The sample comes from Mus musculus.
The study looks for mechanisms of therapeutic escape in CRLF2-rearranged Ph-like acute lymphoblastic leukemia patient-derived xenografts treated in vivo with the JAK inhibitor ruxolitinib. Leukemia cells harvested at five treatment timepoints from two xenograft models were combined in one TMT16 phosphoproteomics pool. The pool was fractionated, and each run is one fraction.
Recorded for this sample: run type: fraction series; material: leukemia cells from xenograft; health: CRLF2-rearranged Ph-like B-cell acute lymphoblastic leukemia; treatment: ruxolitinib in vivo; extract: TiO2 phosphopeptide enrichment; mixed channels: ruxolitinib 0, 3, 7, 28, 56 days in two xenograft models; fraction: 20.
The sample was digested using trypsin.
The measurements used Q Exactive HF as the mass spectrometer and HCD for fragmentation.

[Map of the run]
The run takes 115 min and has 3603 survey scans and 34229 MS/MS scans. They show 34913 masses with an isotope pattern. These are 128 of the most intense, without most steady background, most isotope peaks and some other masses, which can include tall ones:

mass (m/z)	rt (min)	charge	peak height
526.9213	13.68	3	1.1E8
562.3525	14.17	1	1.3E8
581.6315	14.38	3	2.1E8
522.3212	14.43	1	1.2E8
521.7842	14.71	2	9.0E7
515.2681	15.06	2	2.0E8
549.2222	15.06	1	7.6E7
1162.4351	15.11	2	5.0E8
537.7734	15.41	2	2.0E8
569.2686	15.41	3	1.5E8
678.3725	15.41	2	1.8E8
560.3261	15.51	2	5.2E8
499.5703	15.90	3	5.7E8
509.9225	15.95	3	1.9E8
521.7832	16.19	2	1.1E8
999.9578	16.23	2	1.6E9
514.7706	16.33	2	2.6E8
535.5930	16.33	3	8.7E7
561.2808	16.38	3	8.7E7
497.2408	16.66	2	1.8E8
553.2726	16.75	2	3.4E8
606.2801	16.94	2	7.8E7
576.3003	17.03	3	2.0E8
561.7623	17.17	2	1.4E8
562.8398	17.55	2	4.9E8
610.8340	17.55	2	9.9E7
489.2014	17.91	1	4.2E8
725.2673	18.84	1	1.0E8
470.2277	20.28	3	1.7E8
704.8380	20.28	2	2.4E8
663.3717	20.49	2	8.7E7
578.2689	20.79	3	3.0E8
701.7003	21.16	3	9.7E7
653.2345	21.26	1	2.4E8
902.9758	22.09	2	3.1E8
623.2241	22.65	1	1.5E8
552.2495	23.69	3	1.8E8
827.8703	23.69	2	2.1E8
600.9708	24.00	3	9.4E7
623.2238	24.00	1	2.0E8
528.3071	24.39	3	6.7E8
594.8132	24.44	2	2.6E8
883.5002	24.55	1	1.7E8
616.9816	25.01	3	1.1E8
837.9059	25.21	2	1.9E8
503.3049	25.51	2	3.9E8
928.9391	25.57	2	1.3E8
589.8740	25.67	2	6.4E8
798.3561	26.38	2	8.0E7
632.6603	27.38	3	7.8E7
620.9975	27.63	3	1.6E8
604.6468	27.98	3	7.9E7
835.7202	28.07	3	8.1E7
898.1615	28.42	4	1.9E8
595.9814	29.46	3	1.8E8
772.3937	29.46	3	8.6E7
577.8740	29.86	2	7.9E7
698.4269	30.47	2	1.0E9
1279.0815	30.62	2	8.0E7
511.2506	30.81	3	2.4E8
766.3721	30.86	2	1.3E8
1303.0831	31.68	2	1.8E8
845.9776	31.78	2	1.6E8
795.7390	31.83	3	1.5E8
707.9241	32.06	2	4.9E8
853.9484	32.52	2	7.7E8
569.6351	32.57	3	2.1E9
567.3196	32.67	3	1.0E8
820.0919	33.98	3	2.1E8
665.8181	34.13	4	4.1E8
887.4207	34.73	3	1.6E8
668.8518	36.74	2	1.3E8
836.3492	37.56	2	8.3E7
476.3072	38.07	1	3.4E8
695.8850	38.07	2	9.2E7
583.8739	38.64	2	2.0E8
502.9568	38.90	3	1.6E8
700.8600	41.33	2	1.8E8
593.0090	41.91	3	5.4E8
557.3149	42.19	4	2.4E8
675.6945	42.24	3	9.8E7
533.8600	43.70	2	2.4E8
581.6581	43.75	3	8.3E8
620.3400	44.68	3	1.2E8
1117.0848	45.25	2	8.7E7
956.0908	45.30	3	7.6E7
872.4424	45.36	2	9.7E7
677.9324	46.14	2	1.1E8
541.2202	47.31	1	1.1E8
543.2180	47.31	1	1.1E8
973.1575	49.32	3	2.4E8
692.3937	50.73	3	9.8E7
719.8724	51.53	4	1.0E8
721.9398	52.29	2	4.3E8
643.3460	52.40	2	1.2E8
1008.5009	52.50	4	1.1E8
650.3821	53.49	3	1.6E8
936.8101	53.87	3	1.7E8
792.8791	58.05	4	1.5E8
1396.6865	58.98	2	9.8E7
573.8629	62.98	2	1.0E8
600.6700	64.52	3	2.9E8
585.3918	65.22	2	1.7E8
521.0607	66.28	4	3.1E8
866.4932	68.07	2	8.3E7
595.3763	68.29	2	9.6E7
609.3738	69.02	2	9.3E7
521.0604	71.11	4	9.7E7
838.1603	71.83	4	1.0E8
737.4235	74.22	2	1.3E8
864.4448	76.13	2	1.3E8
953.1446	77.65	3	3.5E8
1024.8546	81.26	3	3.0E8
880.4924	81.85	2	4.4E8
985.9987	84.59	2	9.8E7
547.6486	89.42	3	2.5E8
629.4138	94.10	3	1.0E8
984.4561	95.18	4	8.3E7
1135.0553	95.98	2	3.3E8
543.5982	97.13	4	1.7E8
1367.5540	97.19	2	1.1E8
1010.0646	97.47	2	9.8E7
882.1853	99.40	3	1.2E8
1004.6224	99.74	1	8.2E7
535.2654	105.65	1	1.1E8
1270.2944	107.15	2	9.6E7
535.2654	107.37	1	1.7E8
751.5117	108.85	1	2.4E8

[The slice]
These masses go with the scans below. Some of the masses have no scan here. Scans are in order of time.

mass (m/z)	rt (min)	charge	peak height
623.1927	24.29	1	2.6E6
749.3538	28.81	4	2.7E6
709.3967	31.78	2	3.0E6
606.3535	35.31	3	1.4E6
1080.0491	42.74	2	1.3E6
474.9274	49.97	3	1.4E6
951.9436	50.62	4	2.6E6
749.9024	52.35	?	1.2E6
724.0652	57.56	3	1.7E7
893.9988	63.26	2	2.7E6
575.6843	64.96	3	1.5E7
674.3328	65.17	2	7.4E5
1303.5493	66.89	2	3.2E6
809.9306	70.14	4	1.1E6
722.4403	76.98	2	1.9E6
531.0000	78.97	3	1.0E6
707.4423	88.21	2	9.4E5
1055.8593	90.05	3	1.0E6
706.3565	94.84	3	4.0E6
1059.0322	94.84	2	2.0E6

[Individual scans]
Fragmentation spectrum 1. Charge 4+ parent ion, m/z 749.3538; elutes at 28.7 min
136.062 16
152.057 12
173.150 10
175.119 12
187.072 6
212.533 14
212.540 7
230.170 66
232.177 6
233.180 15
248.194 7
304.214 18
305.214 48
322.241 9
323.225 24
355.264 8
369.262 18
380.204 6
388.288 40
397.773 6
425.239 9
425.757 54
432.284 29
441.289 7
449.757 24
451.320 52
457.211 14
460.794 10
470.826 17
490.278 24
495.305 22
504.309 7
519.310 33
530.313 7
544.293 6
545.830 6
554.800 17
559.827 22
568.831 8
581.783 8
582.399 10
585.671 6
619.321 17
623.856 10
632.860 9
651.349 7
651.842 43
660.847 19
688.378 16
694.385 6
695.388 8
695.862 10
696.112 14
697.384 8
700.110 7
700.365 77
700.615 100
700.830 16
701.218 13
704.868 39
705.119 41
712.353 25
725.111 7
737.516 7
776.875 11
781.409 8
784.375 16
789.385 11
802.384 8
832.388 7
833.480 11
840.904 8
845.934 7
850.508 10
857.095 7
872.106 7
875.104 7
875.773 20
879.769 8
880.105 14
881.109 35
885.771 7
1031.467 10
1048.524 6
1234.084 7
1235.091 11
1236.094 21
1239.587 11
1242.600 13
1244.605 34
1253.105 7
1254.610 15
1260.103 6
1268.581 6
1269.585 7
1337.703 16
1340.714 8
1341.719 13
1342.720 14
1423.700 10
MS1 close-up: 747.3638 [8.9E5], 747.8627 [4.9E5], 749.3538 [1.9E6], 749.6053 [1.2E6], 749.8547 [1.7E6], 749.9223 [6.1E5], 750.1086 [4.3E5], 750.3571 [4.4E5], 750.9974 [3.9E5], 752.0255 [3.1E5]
Explained peaks: 304.214 is y2²⁺; 305.214 is intact tag; 369.262 is b1²⁺; 397.773 is b2²⁺; 425.757 is y5²⁺; 432.284 is b3-H3PO4²⁺; 451.320 is y1; 460.794 is b4-H3PO4²⁺; 490.278 is y6²⁺; 544.293 is b5-H3PO4²⁺; 554.800 is y7²⁺; 619.321 is y8²⁺; 712.353 is y10²⁺; 737.516 is b1; 776.875 is y11²⁺; 832.388 is y12-NH3²⁺; 833.480 is y5-NH3; 840.904 is y12²⁺; 850.508 is y5; 1423.700 is y10
Proposed sequence: (tmtpro)-K(tmtpro)GS(ph)GS(ph)EQEGEEEEGGERK(tmtpro) (confidence 0.99)

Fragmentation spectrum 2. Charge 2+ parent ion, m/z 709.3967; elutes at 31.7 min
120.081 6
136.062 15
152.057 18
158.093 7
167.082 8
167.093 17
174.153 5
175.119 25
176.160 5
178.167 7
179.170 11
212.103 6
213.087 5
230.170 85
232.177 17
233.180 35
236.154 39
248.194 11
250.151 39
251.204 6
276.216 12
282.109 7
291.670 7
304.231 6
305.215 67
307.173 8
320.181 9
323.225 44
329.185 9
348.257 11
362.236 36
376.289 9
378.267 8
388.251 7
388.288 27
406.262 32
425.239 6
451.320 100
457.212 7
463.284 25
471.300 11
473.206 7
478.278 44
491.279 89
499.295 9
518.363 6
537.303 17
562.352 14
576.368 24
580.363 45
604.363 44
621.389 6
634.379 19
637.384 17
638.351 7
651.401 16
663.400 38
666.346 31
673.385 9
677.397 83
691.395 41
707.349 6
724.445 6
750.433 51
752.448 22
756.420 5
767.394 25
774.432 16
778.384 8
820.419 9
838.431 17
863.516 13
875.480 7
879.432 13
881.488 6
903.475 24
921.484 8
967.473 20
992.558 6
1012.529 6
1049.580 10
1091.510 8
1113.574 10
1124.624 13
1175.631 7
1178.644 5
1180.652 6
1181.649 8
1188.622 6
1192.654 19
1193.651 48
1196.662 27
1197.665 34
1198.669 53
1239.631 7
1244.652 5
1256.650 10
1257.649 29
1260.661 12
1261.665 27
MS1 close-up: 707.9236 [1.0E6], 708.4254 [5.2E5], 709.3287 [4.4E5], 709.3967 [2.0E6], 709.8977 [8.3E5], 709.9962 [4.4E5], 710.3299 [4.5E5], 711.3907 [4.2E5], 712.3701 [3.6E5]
Explained peaks: 305.215 is intact tag; 378.267 is a1; 406.262 is b1; 451.320 is y1; 537.303 is b2; 562.352 is y2-H2O; 580.363 is y2; 634.379 is y3-NH3; 638.351 is a3; 651.401 is y3; 666.346 is b3; 752.448 is y4; 767.394 is b4; 820.419 is b5-H2O; 838.431 is b5; 881.488 is y5; 967.473 is b6; 1012.529 is y6
Proposed sequence: (tmtpro)-TMETAEK(tmtpro) (confidence 0.90)

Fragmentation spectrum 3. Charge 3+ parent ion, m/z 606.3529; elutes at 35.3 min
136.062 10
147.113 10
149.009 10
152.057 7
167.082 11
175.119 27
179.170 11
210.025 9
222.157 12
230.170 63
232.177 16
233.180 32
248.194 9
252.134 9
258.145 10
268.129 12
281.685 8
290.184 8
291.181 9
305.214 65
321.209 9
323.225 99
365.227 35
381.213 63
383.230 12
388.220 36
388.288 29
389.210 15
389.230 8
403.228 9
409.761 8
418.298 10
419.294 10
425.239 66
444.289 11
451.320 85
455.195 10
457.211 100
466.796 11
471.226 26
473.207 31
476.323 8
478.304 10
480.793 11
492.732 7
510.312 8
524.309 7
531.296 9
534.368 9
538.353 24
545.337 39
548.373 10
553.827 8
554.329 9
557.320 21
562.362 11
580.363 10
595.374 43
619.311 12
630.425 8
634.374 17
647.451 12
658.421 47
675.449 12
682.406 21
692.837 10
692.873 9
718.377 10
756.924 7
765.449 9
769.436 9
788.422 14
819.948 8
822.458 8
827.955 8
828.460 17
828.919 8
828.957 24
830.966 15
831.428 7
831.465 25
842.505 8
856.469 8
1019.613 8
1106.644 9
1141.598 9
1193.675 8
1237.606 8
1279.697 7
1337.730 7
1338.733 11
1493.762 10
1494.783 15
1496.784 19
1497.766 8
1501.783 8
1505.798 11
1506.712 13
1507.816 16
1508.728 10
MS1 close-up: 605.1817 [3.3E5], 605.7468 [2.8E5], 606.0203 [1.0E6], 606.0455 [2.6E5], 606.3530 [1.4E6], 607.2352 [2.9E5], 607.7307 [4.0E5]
Explained peaks: 281.685 is b2²⁺; 305.214 is intact tag; 451.320 is y1; 480.793 is b6²⁺; 524.309 is b7²⁺; 534.368 is a2; 538.353 is y2; 545.337 is b2-NH3; 562.362 is b2; 595.374 is y3; 647.451 is a3; 658.421 is b3-NH3; 675.449 is b3; 682.406 is y4; 769.436 is y5; 842.505 is b5-NH3; 856.469 is y6; 1141.598 is y9; 1337.730 is y11-H2O; 1338.733 is y11-H2O M+1
Proposed sequence: (tmtpro)-RTLPSTSSSGSK(tmtpro) selected as M+1 (confidence 0.99)

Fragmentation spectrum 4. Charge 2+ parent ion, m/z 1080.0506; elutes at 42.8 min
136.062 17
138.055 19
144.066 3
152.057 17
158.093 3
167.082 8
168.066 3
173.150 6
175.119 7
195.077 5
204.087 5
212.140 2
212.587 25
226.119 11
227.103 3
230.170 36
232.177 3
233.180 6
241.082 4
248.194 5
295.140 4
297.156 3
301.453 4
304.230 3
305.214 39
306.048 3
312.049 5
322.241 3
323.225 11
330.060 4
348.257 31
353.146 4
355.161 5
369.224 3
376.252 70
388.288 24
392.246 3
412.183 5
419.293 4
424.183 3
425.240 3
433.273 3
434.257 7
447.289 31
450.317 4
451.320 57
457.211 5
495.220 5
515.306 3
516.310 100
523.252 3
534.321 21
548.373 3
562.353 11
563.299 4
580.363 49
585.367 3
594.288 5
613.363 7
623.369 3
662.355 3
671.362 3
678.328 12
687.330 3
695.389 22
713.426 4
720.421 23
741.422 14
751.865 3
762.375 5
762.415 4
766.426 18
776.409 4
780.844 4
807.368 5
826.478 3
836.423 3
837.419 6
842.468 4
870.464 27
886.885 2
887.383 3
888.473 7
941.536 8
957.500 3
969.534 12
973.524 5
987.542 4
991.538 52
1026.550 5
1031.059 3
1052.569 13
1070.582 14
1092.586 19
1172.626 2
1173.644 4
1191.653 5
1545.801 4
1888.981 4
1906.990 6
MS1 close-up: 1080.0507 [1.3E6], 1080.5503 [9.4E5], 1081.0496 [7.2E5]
Explained peaks: 226.119 is int. PQ; 297.156 is int. PQA; 305.214 is intact tag; 348.257 is a1; 355.161 is int. PQE; 376.252 is b1; 412.183 is int. PQAD; 419.293 is a2; 447.289 is b2; 451.320 is y1; 516.310 is b3-H3PO4; 562.353 is y2-H2O; 580.363 is y2; 613.363 is b4-H3PO4; 695.389 is y3; 741.422 is b5-H3PO4; 766.426 is y4; 870.464 is b6-H3PO4; 969.534 is b7-H3PO4; 973.524 is y6-H2O; 991.538 is y6; 1031.059 is precursor-H3PO4²⁺; 1070.582 is b8-H3PO4; 1092.586 is y7; 1173.644 is y8-H2O; 1191.653 is y8; 1545.801 is y11
Proposed sequence: (tmtpro)-AAS(ph)PQEVTPQADEK(tmtpro) (confidence 0.99)

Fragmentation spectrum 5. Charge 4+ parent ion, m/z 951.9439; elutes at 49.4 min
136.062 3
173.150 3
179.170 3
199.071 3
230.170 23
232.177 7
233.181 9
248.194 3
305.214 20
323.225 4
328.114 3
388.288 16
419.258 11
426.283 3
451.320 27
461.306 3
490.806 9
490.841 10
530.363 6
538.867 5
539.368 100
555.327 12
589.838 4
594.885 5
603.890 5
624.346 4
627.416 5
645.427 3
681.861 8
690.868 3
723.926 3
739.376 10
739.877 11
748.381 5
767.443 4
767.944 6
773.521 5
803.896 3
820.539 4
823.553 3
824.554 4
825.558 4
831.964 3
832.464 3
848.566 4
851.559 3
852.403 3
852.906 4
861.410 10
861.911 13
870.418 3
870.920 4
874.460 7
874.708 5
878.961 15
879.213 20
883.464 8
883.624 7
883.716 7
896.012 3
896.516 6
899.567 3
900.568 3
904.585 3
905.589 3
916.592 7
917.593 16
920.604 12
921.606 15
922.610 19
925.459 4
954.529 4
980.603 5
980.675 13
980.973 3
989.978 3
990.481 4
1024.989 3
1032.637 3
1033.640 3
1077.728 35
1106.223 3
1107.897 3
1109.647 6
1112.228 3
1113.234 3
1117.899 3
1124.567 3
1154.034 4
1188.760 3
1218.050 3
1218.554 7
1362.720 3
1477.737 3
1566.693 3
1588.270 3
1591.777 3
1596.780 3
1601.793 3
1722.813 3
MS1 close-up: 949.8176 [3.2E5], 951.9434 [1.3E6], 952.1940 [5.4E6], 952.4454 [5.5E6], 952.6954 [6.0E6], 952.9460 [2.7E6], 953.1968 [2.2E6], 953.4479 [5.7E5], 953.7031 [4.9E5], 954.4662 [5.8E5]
Explained peaks: no ion series assigned
Proposed sequence: not identified

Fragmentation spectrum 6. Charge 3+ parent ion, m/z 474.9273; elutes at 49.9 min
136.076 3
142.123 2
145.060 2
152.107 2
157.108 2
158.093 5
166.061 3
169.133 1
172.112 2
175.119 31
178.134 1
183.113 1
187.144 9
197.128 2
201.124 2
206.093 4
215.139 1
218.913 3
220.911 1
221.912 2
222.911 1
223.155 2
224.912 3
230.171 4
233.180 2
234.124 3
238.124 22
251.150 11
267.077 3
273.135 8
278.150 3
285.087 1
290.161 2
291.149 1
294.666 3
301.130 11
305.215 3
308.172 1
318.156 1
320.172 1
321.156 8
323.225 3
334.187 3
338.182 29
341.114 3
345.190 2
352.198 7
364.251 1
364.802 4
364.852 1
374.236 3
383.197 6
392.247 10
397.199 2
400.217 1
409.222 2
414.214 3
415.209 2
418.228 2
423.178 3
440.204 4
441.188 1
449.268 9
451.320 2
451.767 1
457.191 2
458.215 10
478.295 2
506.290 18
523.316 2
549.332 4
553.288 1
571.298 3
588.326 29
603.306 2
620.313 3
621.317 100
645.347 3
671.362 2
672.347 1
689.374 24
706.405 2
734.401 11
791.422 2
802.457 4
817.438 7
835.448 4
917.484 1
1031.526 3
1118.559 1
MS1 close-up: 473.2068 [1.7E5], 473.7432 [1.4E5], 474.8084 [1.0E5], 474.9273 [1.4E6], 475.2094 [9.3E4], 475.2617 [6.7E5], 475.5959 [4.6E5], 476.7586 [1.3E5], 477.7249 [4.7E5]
Explained peaks: 136.076 is immonium Y; 157.108 is y1-H2O; 158.093 is y1-NH3; 175.119 is y1; 187.144 is int. LT-CO; 197.128 is int. LT-H2O; 215.139 is int. LT; 223.155 is int. LH-CO; 238.124 is y3²⁺; 251.150 is int. LH; 273.135 is int. HY-CO; 294.666 is y4²⁺; 301.130 is int. HY; 305.215 is intact tag; 320.172 is y2-H2O; 321.156 is y2-NH3; 334.187 is int. TLH-H2O; 338.182 is y2; 345.190 is y5²⁺; 352.198 is int. TLH; 364.251 is a1; 392.247 is b1; 414.214 is int. LHY; 449.268 is b2; 458.215 is y3-NH3; 478.295 is a3; 506.290 is b3; 571.298 is y4-NH3; 588.326 is y4; 603.306 is b4-H2O; 621.317 is b4; 671.362 is y5-H2O; 672.347 is y5-NH3; 689.374 is y5; 706.405 is a5; 734.401 is b5; 802.457 is y6; 817.438 is b6-H2O; 835.448 is b6; 917.484 is y7; 1031.526 is y9
Proposed sequence: (tmtpro)-SGGDLTLHYR (confidence 0.99)

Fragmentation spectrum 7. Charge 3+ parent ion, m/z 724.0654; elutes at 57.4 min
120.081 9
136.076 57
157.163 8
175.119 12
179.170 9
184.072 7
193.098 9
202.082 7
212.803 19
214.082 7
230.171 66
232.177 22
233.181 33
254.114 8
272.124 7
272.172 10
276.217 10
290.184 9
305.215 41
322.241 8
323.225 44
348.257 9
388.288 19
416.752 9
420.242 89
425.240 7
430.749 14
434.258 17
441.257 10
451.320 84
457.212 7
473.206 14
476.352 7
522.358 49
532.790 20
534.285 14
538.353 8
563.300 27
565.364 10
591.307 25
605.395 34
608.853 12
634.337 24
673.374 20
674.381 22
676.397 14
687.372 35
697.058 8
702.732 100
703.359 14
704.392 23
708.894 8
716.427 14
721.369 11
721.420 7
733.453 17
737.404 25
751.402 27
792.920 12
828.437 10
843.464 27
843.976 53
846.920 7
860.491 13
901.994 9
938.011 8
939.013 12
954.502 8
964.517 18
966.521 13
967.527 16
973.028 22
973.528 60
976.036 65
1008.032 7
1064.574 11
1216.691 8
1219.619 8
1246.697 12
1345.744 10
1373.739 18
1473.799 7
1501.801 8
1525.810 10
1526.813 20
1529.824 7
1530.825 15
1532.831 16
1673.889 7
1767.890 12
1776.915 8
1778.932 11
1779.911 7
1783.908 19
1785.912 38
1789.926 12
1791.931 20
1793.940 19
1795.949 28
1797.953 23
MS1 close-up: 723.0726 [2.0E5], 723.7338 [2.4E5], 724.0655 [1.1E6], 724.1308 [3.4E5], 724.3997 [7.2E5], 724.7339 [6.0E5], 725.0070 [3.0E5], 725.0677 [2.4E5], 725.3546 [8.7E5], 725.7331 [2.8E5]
Explained peaks: 254.114 is int. PSS-H2O; 272.124 is int. PSS; 305.215 is intact tag; 420.242 is b1; 430.749 is b5²⁺; 441.257 is int. NGIR; 451.320 is y1; 522.358 is y2; 534.285 is b2; 591.307 is b3; 605.395 is y3-CH4SO; 676.397 is a4; 687.372 is b10²⁺; 702.732 is precursor-CH4SO³⁺; 704.392 is b4; 733.453 is y4-CH4SO; 751.402 is b11²⁺; 843.464 is b5-NH3; 860.491 is b5; 1246.697 is y9-CH4SO; 1345.744 is a10; 1373.739 is b10; 1473.799 is a11; 1501.801 is b11
Proposed sequence: (tmtpro)-DNGIRPSSLEQM(ox)AK(tmtpro) (confidence 0.99)

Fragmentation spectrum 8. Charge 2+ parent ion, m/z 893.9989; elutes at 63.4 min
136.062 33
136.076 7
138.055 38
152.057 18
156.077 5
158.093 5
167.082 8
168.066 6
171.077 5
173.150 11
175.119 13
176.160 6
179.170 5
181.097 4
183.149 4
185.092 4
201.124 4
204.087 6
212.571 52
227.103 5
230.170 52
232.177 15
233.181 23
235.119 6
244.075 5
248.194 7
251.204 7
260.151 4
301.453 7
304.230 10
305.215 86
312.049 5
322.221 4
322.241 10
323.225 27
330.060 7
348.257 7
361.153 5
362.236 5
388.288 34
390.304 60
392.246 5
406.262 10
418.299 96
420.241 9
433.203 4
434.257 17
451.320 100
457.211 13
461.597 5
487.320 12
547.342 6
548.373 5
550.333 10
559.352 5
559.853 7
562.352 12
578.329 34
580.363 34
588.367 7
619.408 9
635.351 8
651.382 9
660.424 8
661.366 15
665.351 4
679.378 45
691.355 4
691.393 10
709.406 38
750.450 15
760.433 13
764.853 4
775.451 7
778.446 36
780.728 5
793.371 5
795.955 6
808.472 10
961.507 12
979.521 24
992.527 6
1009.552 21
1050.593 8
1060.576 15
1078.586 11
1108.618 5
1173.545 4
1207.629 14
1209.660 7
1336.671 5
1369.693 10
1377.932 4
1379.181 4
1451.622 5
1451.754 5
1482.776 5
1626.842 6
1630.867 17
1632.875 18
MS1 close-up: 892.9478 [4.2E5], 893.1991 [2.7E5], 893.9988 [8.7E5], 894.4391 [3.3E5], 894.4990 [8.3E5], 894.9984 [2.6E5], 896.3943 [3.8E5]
Explained peaks: 201.124 is int. TV; 305.215 is intact tag; 361.153 is int. C(cam)TV; 390.304 is a1; 418.299 is b1; 451.320 is y1; 550.333 is a2; 562.352 is y2-H2O; 578.329 is b2; 580.363 is y2; 651.382 is a3; 661.366 is b3-H2O; 679.378 is b3; 691.393 is y3-H2O; 709.406 is y3; 750.450 is a4; 760.433 is b4-H2O; 778.446 is b4; 808.472 is y4; 961.507 is b6-H2O; 979.521 is b6; 992.527 is y6-NH3; 1009.552 is y6; 1050.593 is a7; 1060.576 is b7-H2O; 1078.586 is b7; 1108.618 is y7; 1207.629 is b8; 1209.660 is y8; 1336.671 is b9; 1369.693 is y9
Proposed sequence: (tmtpro)-LC(cam)TVNSVEEK(tmtpro) (confidence 0.99)

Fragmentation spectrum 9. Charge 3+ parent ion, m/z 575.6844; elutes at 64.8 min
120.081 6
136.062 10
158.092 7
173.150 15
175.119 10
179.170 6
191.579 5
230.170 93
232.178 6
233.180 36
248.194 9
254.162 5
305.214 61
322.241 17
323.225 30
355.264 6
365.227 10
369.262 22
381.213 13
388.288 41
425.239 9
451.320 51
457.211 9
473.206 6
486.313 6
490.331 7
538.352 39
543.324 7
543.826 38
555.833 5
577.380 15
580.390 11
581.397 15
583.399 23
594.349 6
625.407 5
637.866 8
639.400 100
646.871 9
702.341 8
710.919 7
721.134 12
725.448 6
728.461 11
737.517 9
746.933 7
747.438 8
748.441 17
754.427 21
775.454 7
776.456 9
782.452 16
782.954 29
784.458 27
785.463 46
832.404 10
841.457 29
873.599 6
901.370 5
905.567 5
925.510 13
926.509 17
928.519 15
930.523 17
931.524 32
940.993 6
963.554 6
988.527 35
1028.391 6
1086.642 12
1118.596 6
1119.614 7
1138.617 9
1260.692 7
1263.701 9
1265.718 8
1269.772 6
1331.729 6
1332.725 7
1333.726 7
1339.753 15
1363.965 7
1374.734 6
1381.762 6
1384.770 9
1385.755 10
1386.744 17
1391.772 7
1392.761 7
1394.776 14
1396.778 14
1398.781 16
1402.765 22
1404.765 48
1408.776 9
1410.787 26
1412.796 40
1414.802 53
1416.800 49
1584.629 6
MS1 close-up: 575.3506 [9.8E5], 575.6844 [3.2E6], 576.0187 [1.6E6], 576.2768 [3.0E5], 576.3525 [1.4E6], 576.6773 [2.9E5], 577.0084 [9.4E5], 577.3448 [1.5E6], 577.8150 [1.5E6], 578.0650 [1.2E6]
Explained peaks: 120.081 is immonium F; 305.214 is intact tag; 369.262 is b1²⁺; 451.320 is y1; 486.313 is b3²⁺; 538.352 is y2; 543.826 is b4²⁺; 594.349 is b5²⁺; 637.866 is b6²⁺; 639.400 is y3; 737.517 is b1; 754.427 is y4; 841.457 is y5; 988.527 is y6; 1086.642 is b4
Proposed sequence: (tmtpro)-K(tmtpro)FSDTSK(tmtpro) (confidence 0.99)

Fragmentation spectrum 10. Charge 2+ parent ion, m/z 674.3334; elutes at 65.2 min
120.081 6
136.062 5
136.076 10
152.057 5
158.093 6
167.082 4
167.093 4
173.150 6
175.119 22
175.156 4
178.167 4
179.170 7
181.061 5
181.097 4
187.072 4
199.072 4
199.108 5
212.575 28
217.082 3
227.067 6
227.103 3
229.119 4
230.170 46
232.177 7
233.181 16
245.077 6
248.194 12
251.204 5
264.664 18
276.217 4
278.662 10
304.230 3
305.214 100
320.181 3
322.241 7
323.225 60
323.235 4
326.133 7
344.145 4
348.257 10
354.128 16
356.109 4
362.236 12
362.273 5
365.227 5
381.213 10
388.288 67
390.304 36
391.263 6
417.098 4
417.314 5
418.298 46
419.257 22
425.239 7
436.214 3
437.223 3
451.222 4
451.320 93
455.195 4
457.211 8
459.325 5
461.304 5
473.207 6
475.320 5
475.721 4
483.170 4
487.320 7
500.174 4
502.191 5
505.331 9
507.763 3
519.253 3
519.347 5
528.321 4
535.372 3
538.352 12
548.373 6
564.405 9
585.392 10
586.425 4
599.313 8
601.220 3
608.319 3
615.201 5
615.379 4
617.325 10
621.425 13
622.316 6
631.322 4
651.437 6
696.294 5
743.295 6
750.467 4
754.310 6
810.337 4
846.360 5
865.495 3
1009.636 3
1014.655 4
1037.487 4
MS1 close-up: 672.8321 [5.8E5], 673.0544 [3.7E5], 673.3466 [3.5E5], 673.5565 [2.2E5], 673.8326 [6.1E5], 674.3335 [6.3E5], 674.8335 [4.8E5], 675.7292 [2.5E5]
Explained peaks: no ion series assigned
Proposed sequence: no reliable match

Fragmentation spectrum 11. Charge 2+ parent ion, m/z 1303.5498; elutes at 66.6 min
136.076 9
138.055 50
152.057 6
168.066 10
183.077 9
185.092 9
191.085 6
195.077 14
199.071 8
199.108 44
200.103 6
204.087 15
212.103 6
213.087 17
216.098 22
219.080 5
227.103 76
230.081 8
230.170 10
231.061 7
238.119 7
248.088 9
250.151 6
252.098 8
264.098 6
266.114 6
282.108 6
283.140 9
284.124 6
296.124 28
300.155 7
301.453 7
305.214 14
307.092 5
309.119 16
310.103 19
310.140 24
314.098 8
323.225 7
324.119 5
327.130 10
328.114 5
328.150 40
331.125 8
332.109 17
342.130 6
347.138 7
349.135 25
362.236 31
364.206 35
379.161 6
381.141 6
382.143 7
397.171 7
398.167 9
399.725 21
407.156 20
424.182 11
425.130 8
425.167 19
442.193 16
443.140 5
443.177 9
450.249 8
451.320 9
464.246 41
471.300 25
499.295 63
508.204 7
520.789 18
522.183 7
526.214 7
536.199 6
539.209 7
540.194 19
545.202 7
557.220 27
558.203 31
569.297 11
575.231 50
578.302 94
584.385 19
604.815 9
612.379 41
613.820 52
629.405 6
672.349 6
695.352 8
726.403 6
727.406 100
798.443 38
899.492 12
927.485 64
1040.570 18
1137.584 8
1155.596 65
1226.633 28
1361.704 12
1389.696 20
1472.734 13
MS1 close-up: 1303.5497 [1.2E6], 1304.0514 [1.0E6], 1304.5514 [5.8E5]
Explained peaks: 136.076 is immonium Y; 231.061 is y2-NH3; 248.088 is y2; 300.155 is int. LDA; 305.214 is intact tag; 310.140 is int. PET-H2O; 324.119 is int. DPE-H2O; 328.150 is int. PET; 331.125 is y3-H2O; 332.109 is y3-NH3; 342.130 is int. DPE; 347.138 is int. M(ox)AQ; 349.135 is y3; 362.236 is b1; 382.143 is int. AYM(ox); 442.193 is int. PETN; 443.177 is int. DPET; 471.300 is a2; 499.295 is b2; 557.220 is y5-H2O; 558.203 is y5-NH3; 575.231 is y5; 584.385 is a3; 612.379 is b3; 695.352 is b10²⁺; 727.406 is b4; 798.443 is b5; 899.492 is a6; 927.485 is b6; 1040.570 is b7; 1137.584 is b8-H2O; 1155.596 is b8; 1226.633 is b9; 1361.704 is a10; 1389.696 is b10; 1472.734 is b11-CH4SO
Proposed sequence: (tmtpro)-GHLDAELDAYM(ox)AQT(ph)DPETND (confidence 0.99)

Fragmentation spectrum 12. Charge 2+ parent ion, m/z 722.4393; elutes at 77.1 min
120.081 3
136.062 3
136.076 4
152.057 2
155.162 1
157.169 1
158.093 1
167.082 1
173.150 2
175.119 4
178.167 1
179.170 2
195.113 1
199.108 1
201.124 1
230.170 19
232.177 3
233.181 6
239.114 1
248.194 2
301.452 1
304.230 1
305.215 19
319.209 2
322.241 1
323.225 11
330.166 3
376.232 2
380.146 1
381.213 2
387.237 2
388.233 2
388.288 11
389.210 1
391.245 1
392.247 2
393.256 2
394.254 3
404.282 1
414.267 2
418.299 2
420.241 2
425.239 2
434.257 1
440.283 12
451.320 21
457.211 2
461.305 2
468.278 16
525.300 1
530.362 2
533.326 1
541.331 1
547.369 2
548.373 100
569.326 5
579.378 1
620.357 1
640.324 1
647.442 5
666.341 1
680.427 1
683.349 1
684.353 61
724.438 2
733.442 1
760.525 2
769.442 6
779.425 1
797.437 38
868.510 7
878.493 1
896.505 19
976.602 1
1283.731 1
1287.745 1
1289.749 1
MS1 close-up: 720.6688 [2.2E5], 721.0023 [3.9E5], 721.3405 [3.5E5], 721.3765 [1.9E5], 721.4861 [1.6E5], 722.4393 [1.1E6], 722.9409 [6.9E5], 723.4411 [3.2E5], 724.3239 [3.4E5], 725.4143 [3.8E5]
Explained peaks: 136.076 is immonium Y; 305.215 is intact tag; 330.166 is int. TDL; 425.239 is int. DLVP; 440.283 is a1; 451.320 is y1; 468.278 is b1; 530.362 is y2-H2O; 541.331 is a2; 548.373 is y2; 569.326 is b2; 647.442 is y3; 666.341 is b3-H2O; 684.353 is b3; 760.525 is y4; 769.442 is a4; 779.425 is b4-H2O; 797.437 is b4; 868.510 is a5; 878.493 is b5-H2O; 896.505 is b5; 976.602 is y6
Proposed sequence: (tmtpro)-YTDLVPK(tmtpro) (confidence 0.99)

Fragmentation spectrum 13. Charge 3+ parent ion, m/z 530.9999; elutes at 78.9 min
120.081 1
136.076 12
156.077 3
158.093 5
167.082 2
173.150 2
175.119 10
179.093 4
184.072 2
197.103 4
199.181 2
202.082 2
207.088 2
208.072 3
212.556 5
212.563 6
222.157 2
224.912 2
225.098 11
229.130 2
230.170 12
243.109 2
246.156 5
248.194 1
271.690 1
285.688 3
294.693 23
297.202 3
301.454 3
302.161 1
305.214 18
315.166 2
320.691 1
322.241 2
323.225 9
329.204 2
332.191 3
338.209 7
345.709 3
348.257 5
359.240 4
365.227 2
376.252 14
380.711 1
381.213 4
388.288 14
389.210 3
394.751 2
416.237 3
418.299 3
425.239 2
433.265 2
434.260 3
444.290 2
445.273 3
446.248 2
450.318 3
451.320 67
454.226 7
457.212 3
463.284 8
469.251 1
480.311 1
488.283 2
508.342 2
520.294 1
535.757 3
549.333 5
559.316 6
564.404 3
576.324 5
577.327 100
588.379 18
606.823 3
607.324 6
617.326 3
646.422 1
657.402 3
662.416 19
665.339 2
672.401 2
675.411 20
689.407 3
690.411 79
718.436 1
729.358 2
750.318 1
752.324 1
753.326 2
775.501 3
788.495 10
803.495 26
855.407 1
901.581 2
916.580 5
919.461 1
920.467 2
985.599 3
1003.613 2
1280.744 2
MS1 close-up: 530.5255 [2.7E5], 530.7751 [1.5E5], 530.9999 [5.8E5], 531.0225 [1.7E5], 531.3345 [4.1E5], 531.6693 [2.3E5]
Explained peaks: 184.072 is int. SN-H2O; 197.103 is int. SH-CO; 202.082 is int. SN; 207.088 is int. SH-H2O; 225.098 is int. SH; 294.693 is y2²⁺; 305.214 is intact tag; 315.166 is int. SNL; 329.204 is y3-H2O²⁺; 338.209 is y3²⁺; 348.257 is a1; 376.252 is b1; 394.751 is y4²⁺; 445.273 is b2-H2O; 451.320 is y1; 463.284 is b2; 549.333 is a3; 559.316 is b3-H2O; 577.327 is b3; 588.379 is y2; 657.402 is y3-H2O; 662.416 is a4; 672.401 is b4-H2O; 675.411 is y3; 690.411 is b4; 775.501 is a5; 788.495 is y4; 803.495 is b5; 901.581 is y5; 916.580 is b6; 985.599 is b7-H2O; 1003.613 is b7
Proposed sequence: (tmtpro)-ASNLLLSHK(tmtpro) (confidence 0.99)

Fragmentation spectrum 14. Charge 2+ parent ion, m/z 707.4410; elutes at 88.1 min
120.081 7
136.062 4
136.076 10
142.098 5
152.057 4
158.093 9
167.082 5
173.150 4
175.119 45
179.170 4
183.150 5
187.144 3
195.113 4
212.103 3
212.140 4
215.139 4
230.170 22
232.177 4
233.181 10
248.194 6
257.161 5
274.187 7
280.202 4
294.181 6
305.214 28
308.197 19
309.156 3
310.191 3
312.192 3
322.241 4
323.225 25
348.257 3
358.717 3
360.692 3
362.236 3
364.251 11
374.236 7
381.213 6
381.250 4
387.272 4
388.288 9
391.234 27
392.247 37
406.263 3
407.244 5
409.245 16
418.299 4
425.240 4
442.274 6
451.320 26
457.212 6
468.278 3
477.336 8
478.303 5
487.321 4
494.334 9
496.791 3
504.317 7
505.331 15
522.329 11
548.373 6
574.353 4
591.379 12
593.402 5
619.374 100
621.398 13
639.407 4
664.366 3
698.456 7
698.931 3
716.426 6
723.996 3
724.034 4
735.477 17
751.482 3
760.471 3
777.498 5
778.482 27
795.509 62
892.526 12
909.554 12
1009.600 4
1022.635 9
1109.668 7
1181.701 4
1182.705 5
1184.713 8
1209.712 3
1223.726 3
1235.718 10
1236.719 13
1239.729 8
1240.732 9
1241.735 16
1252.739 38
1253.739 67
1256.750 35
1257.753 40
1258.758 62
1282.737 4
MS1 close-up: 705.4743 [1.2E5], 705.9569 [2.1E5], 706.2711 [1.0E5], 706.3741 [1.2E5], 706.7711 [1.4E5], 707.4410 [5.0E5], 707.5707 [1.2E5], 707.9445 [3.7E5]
Explained peaks: 158.093 is y1-NH3; 175.119 is y1; 257.161 is y2-NH3; 274.187 is y2; 294.181 is int. PLT-H2O; 305.214 is intact tag; 308.197 is int. PPL; 309.156 is int. NPP; 312.192 is int. PLT; 364.251 is a1; 387.272 is y3; 392.247 is b1; 409.245 is int. PPLT; 477.336 is a2; 487.321 is b2-H2O; 505.331 is b2; 522.329 is int. PPLTI; 591.379 is a3; 619.374 is b3; 621.398 is int. PPLTIV; 698.456 is y6; 698.931 is precursor-NH3²⁺; 716.426 is b4; 777.498 is y7-H2O; 778.482 is y7-NH3; 795.509 is y7; 892.526 is y8-NH3; 909.554 is y8; 1009.600 is b7-H2O; 1022.635 is y9
Proposed sequence: (tmtpro)-SLNPPLTIVR (confidence 0.99)

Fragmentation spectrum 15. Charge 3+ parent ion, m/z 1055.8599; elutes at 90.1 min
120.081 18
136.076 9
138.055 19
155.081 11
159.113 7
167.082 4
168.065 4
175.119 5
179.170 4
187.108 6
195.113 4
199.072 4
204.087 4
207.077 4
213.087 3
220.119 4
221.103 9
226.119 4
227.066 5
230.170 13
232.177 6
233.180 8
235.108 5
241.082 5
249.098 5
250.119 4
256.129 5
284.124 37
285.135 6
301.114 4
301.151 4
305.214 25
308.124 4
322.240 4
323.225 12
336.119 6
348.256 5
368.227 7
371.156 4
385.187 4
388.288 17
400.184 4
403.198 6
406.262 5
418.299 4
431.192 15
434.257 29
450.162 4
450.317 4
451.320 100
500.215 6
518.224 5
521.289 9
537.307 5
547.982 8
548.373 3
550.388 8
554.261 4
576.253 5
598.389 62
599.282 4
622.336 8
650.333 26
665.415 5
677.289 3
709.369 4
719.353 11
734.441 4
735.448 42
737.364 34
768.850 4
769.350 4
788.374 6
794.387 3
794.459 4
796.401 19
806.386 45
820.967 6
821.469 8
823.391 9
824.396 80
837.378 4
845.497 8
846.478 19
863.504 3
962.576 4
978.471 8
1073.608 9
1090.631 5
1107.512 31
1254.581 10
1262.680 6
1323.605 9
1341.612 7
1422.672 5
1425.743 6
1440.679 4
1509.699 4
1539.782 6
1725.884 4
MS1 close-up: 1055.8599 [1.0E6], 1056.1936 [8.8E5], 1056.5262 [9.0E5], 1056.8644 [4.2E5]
Explained peaks: 120.081 is immonium F; 136.076 is immonium Y; 155.081 is int. PG; 159.113 is int. SV-CO; 187.108 is int. SV; 235.108 is int. FS; 284.124 is int. PGE; 285.135 is int. HF; 301.114 is int. GDQ; 301.151 is int. SVN; 305.214 is intact tag; 336.119 is int. YGD; 368.227 is y3²⁺; 371.156 is int. SPGE; 400.184 is int. GDQV; 406.262 is a1; 431.192 is int. PGEF; 434.257 is b1; 450.162 is int. NYGD; 451.320 is y1; 518.224 is int. PGEFS; 521.289 is b2; 537.307 is y6-NH3²⁺; 598.389 is y2; 622.336 is a3; 650.333 is b3; 709.369 is a4; 719.353 is b4-H2O; 735.448 is y3; 737.364 is b4; 796.401 is a5; 806.386 is b5-H2O; 824.396 is b5; 845.497 is y4-H2O; 846.478 is y4-NH3; 863.504 is y4; 962.576 is y5; 978.471 is b7; 1073.608 is y6-NH3; 1090.631 is y6; 1107.512 is b8; 1254.581 is b9; 1262.680 is y8; 1323.605 is b10-H2O; 1341.612 is b10; 1422.672 is b11-H2O; 1425.743 is y9; 1440.679 is b11; 1509.699 is b12-H2O; 1539.782 is y10; 1725.884 is y12
Proposed sequence: (tmtpro)-ESESSPGEFSVSVNYGDQVQHFK(tmtpro) (confidence 0.99)

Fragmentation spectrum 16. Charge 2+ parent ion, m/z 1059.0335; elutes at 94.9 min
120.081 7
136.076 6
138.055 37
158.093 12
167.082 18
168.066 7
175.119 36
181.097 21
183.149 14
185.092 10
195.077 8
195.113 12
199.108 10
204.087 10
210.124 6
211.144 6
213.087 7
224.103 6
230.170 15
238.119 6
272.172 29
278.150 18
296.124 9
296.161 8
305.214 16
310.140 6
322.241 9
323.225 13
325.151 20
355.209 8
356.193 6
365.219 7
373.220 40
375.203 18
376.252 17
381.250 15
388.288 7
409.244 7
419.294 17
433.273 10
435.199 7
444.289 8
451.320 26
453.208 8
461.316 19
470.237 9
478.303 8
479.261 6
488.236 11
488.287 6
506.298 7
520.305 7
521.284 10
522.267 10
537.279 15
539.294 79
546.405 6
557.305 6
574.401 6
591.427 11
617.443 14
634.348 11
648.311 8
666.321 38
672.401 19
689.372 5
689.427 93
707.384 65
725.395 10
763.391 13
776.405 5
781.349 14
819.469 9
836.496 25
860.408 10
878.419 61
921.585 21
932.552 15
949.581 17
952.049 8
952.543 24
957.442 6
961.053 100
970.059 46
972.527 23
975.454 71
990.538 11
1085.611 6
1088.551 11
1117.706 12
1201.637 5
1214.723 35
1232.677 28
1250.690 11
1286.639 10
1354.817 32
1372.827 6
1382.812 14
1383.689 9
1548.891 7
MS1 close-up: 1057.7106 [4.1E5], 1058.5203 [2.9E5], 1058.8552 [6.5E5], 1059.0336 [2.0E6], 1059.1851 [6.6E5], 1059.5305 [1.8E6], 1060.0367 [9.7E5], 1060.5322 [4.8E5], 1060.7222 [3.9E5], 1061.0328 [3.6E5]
Explained peaks: 120.081 is immonium F; 158.093 is y1-NH3; 175.119 is y1; 305.214 is intact tag; 355.209 is y3-H2O; 356.193 is y3-NH3; 373.220 is y3; 461.316 is b1; 539.294 is y5-H3PO4; 546.405 is a2; 574.401 is b2; 672.401 is b3-NH3; 689.427 is b3; 707.384 is y7-H3PO4; 819.469 is b4-NH3; 836.496 is b4; 921.585 is a5; 932.552 is b5-NH3; 949.581 is b5; 1214.723 is b8-H3PO4; 1382.812 is b10-H3PO4
Proposed sequence: (tmtpro)-RIDFIPVS(ph)PAPS(ph)PTR (confidence 0.99)

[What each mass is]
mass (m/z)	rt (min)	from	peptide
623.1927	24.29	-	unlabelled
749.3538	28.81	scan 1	(tmtpro)-K(tmtpro)GS(ph)GS(ph)EQEGEEEEGGERK(tmtpro)
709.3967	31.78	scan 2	(tmtpro)-TMETAEK(tmtpro)
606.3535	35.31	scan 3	(tmtpro)-RTLPSTSSSGSK(tmtpro) selected as M+1
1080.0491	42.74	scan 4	(tmtpro)-AAS(ph)PQEVTPQADEK(tmtpro)
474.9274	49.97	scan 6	(tmtpro)-SGGDLTLHYR
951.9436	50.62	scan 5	unlabelled
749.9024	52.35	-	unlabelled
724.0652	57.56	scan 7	(tmtpro)-DNGIRPSSLEQM(ox)AK(tmtpro)
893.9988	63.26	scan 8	(tmtpro)-LC(cam)TVNSVEEK(tmtpro)
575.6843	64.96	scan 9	(tmtpro)-K(tmtpro)FSDTSK(tmtpro)
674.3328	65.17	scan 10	unlabelled
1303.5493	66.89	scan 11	(tmtpro)-GHLDAELDAYM(ox)AQT(ph)DPETND
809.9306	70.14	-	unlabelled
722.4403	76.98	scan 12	(tmtpro)-YTDLVPK(tmtpro)
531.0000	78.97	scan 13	(tmtpro)-ASNLLLSHK(tmtpro)
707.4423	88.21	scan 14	(tmtpro)-SLNPPLTIVR
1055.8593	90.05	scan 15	(tmtpro)-ESESSPGEFSVSVNYGDQVQHFK(tmtpro)
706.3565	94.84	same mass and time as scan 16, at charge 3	(tmtpro)-RIDFIPVS(ph)PAPS(ph)PTR
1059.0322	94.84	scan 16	(tmtpro)-RIDFIPVS(ph)PAPS(ph)PTR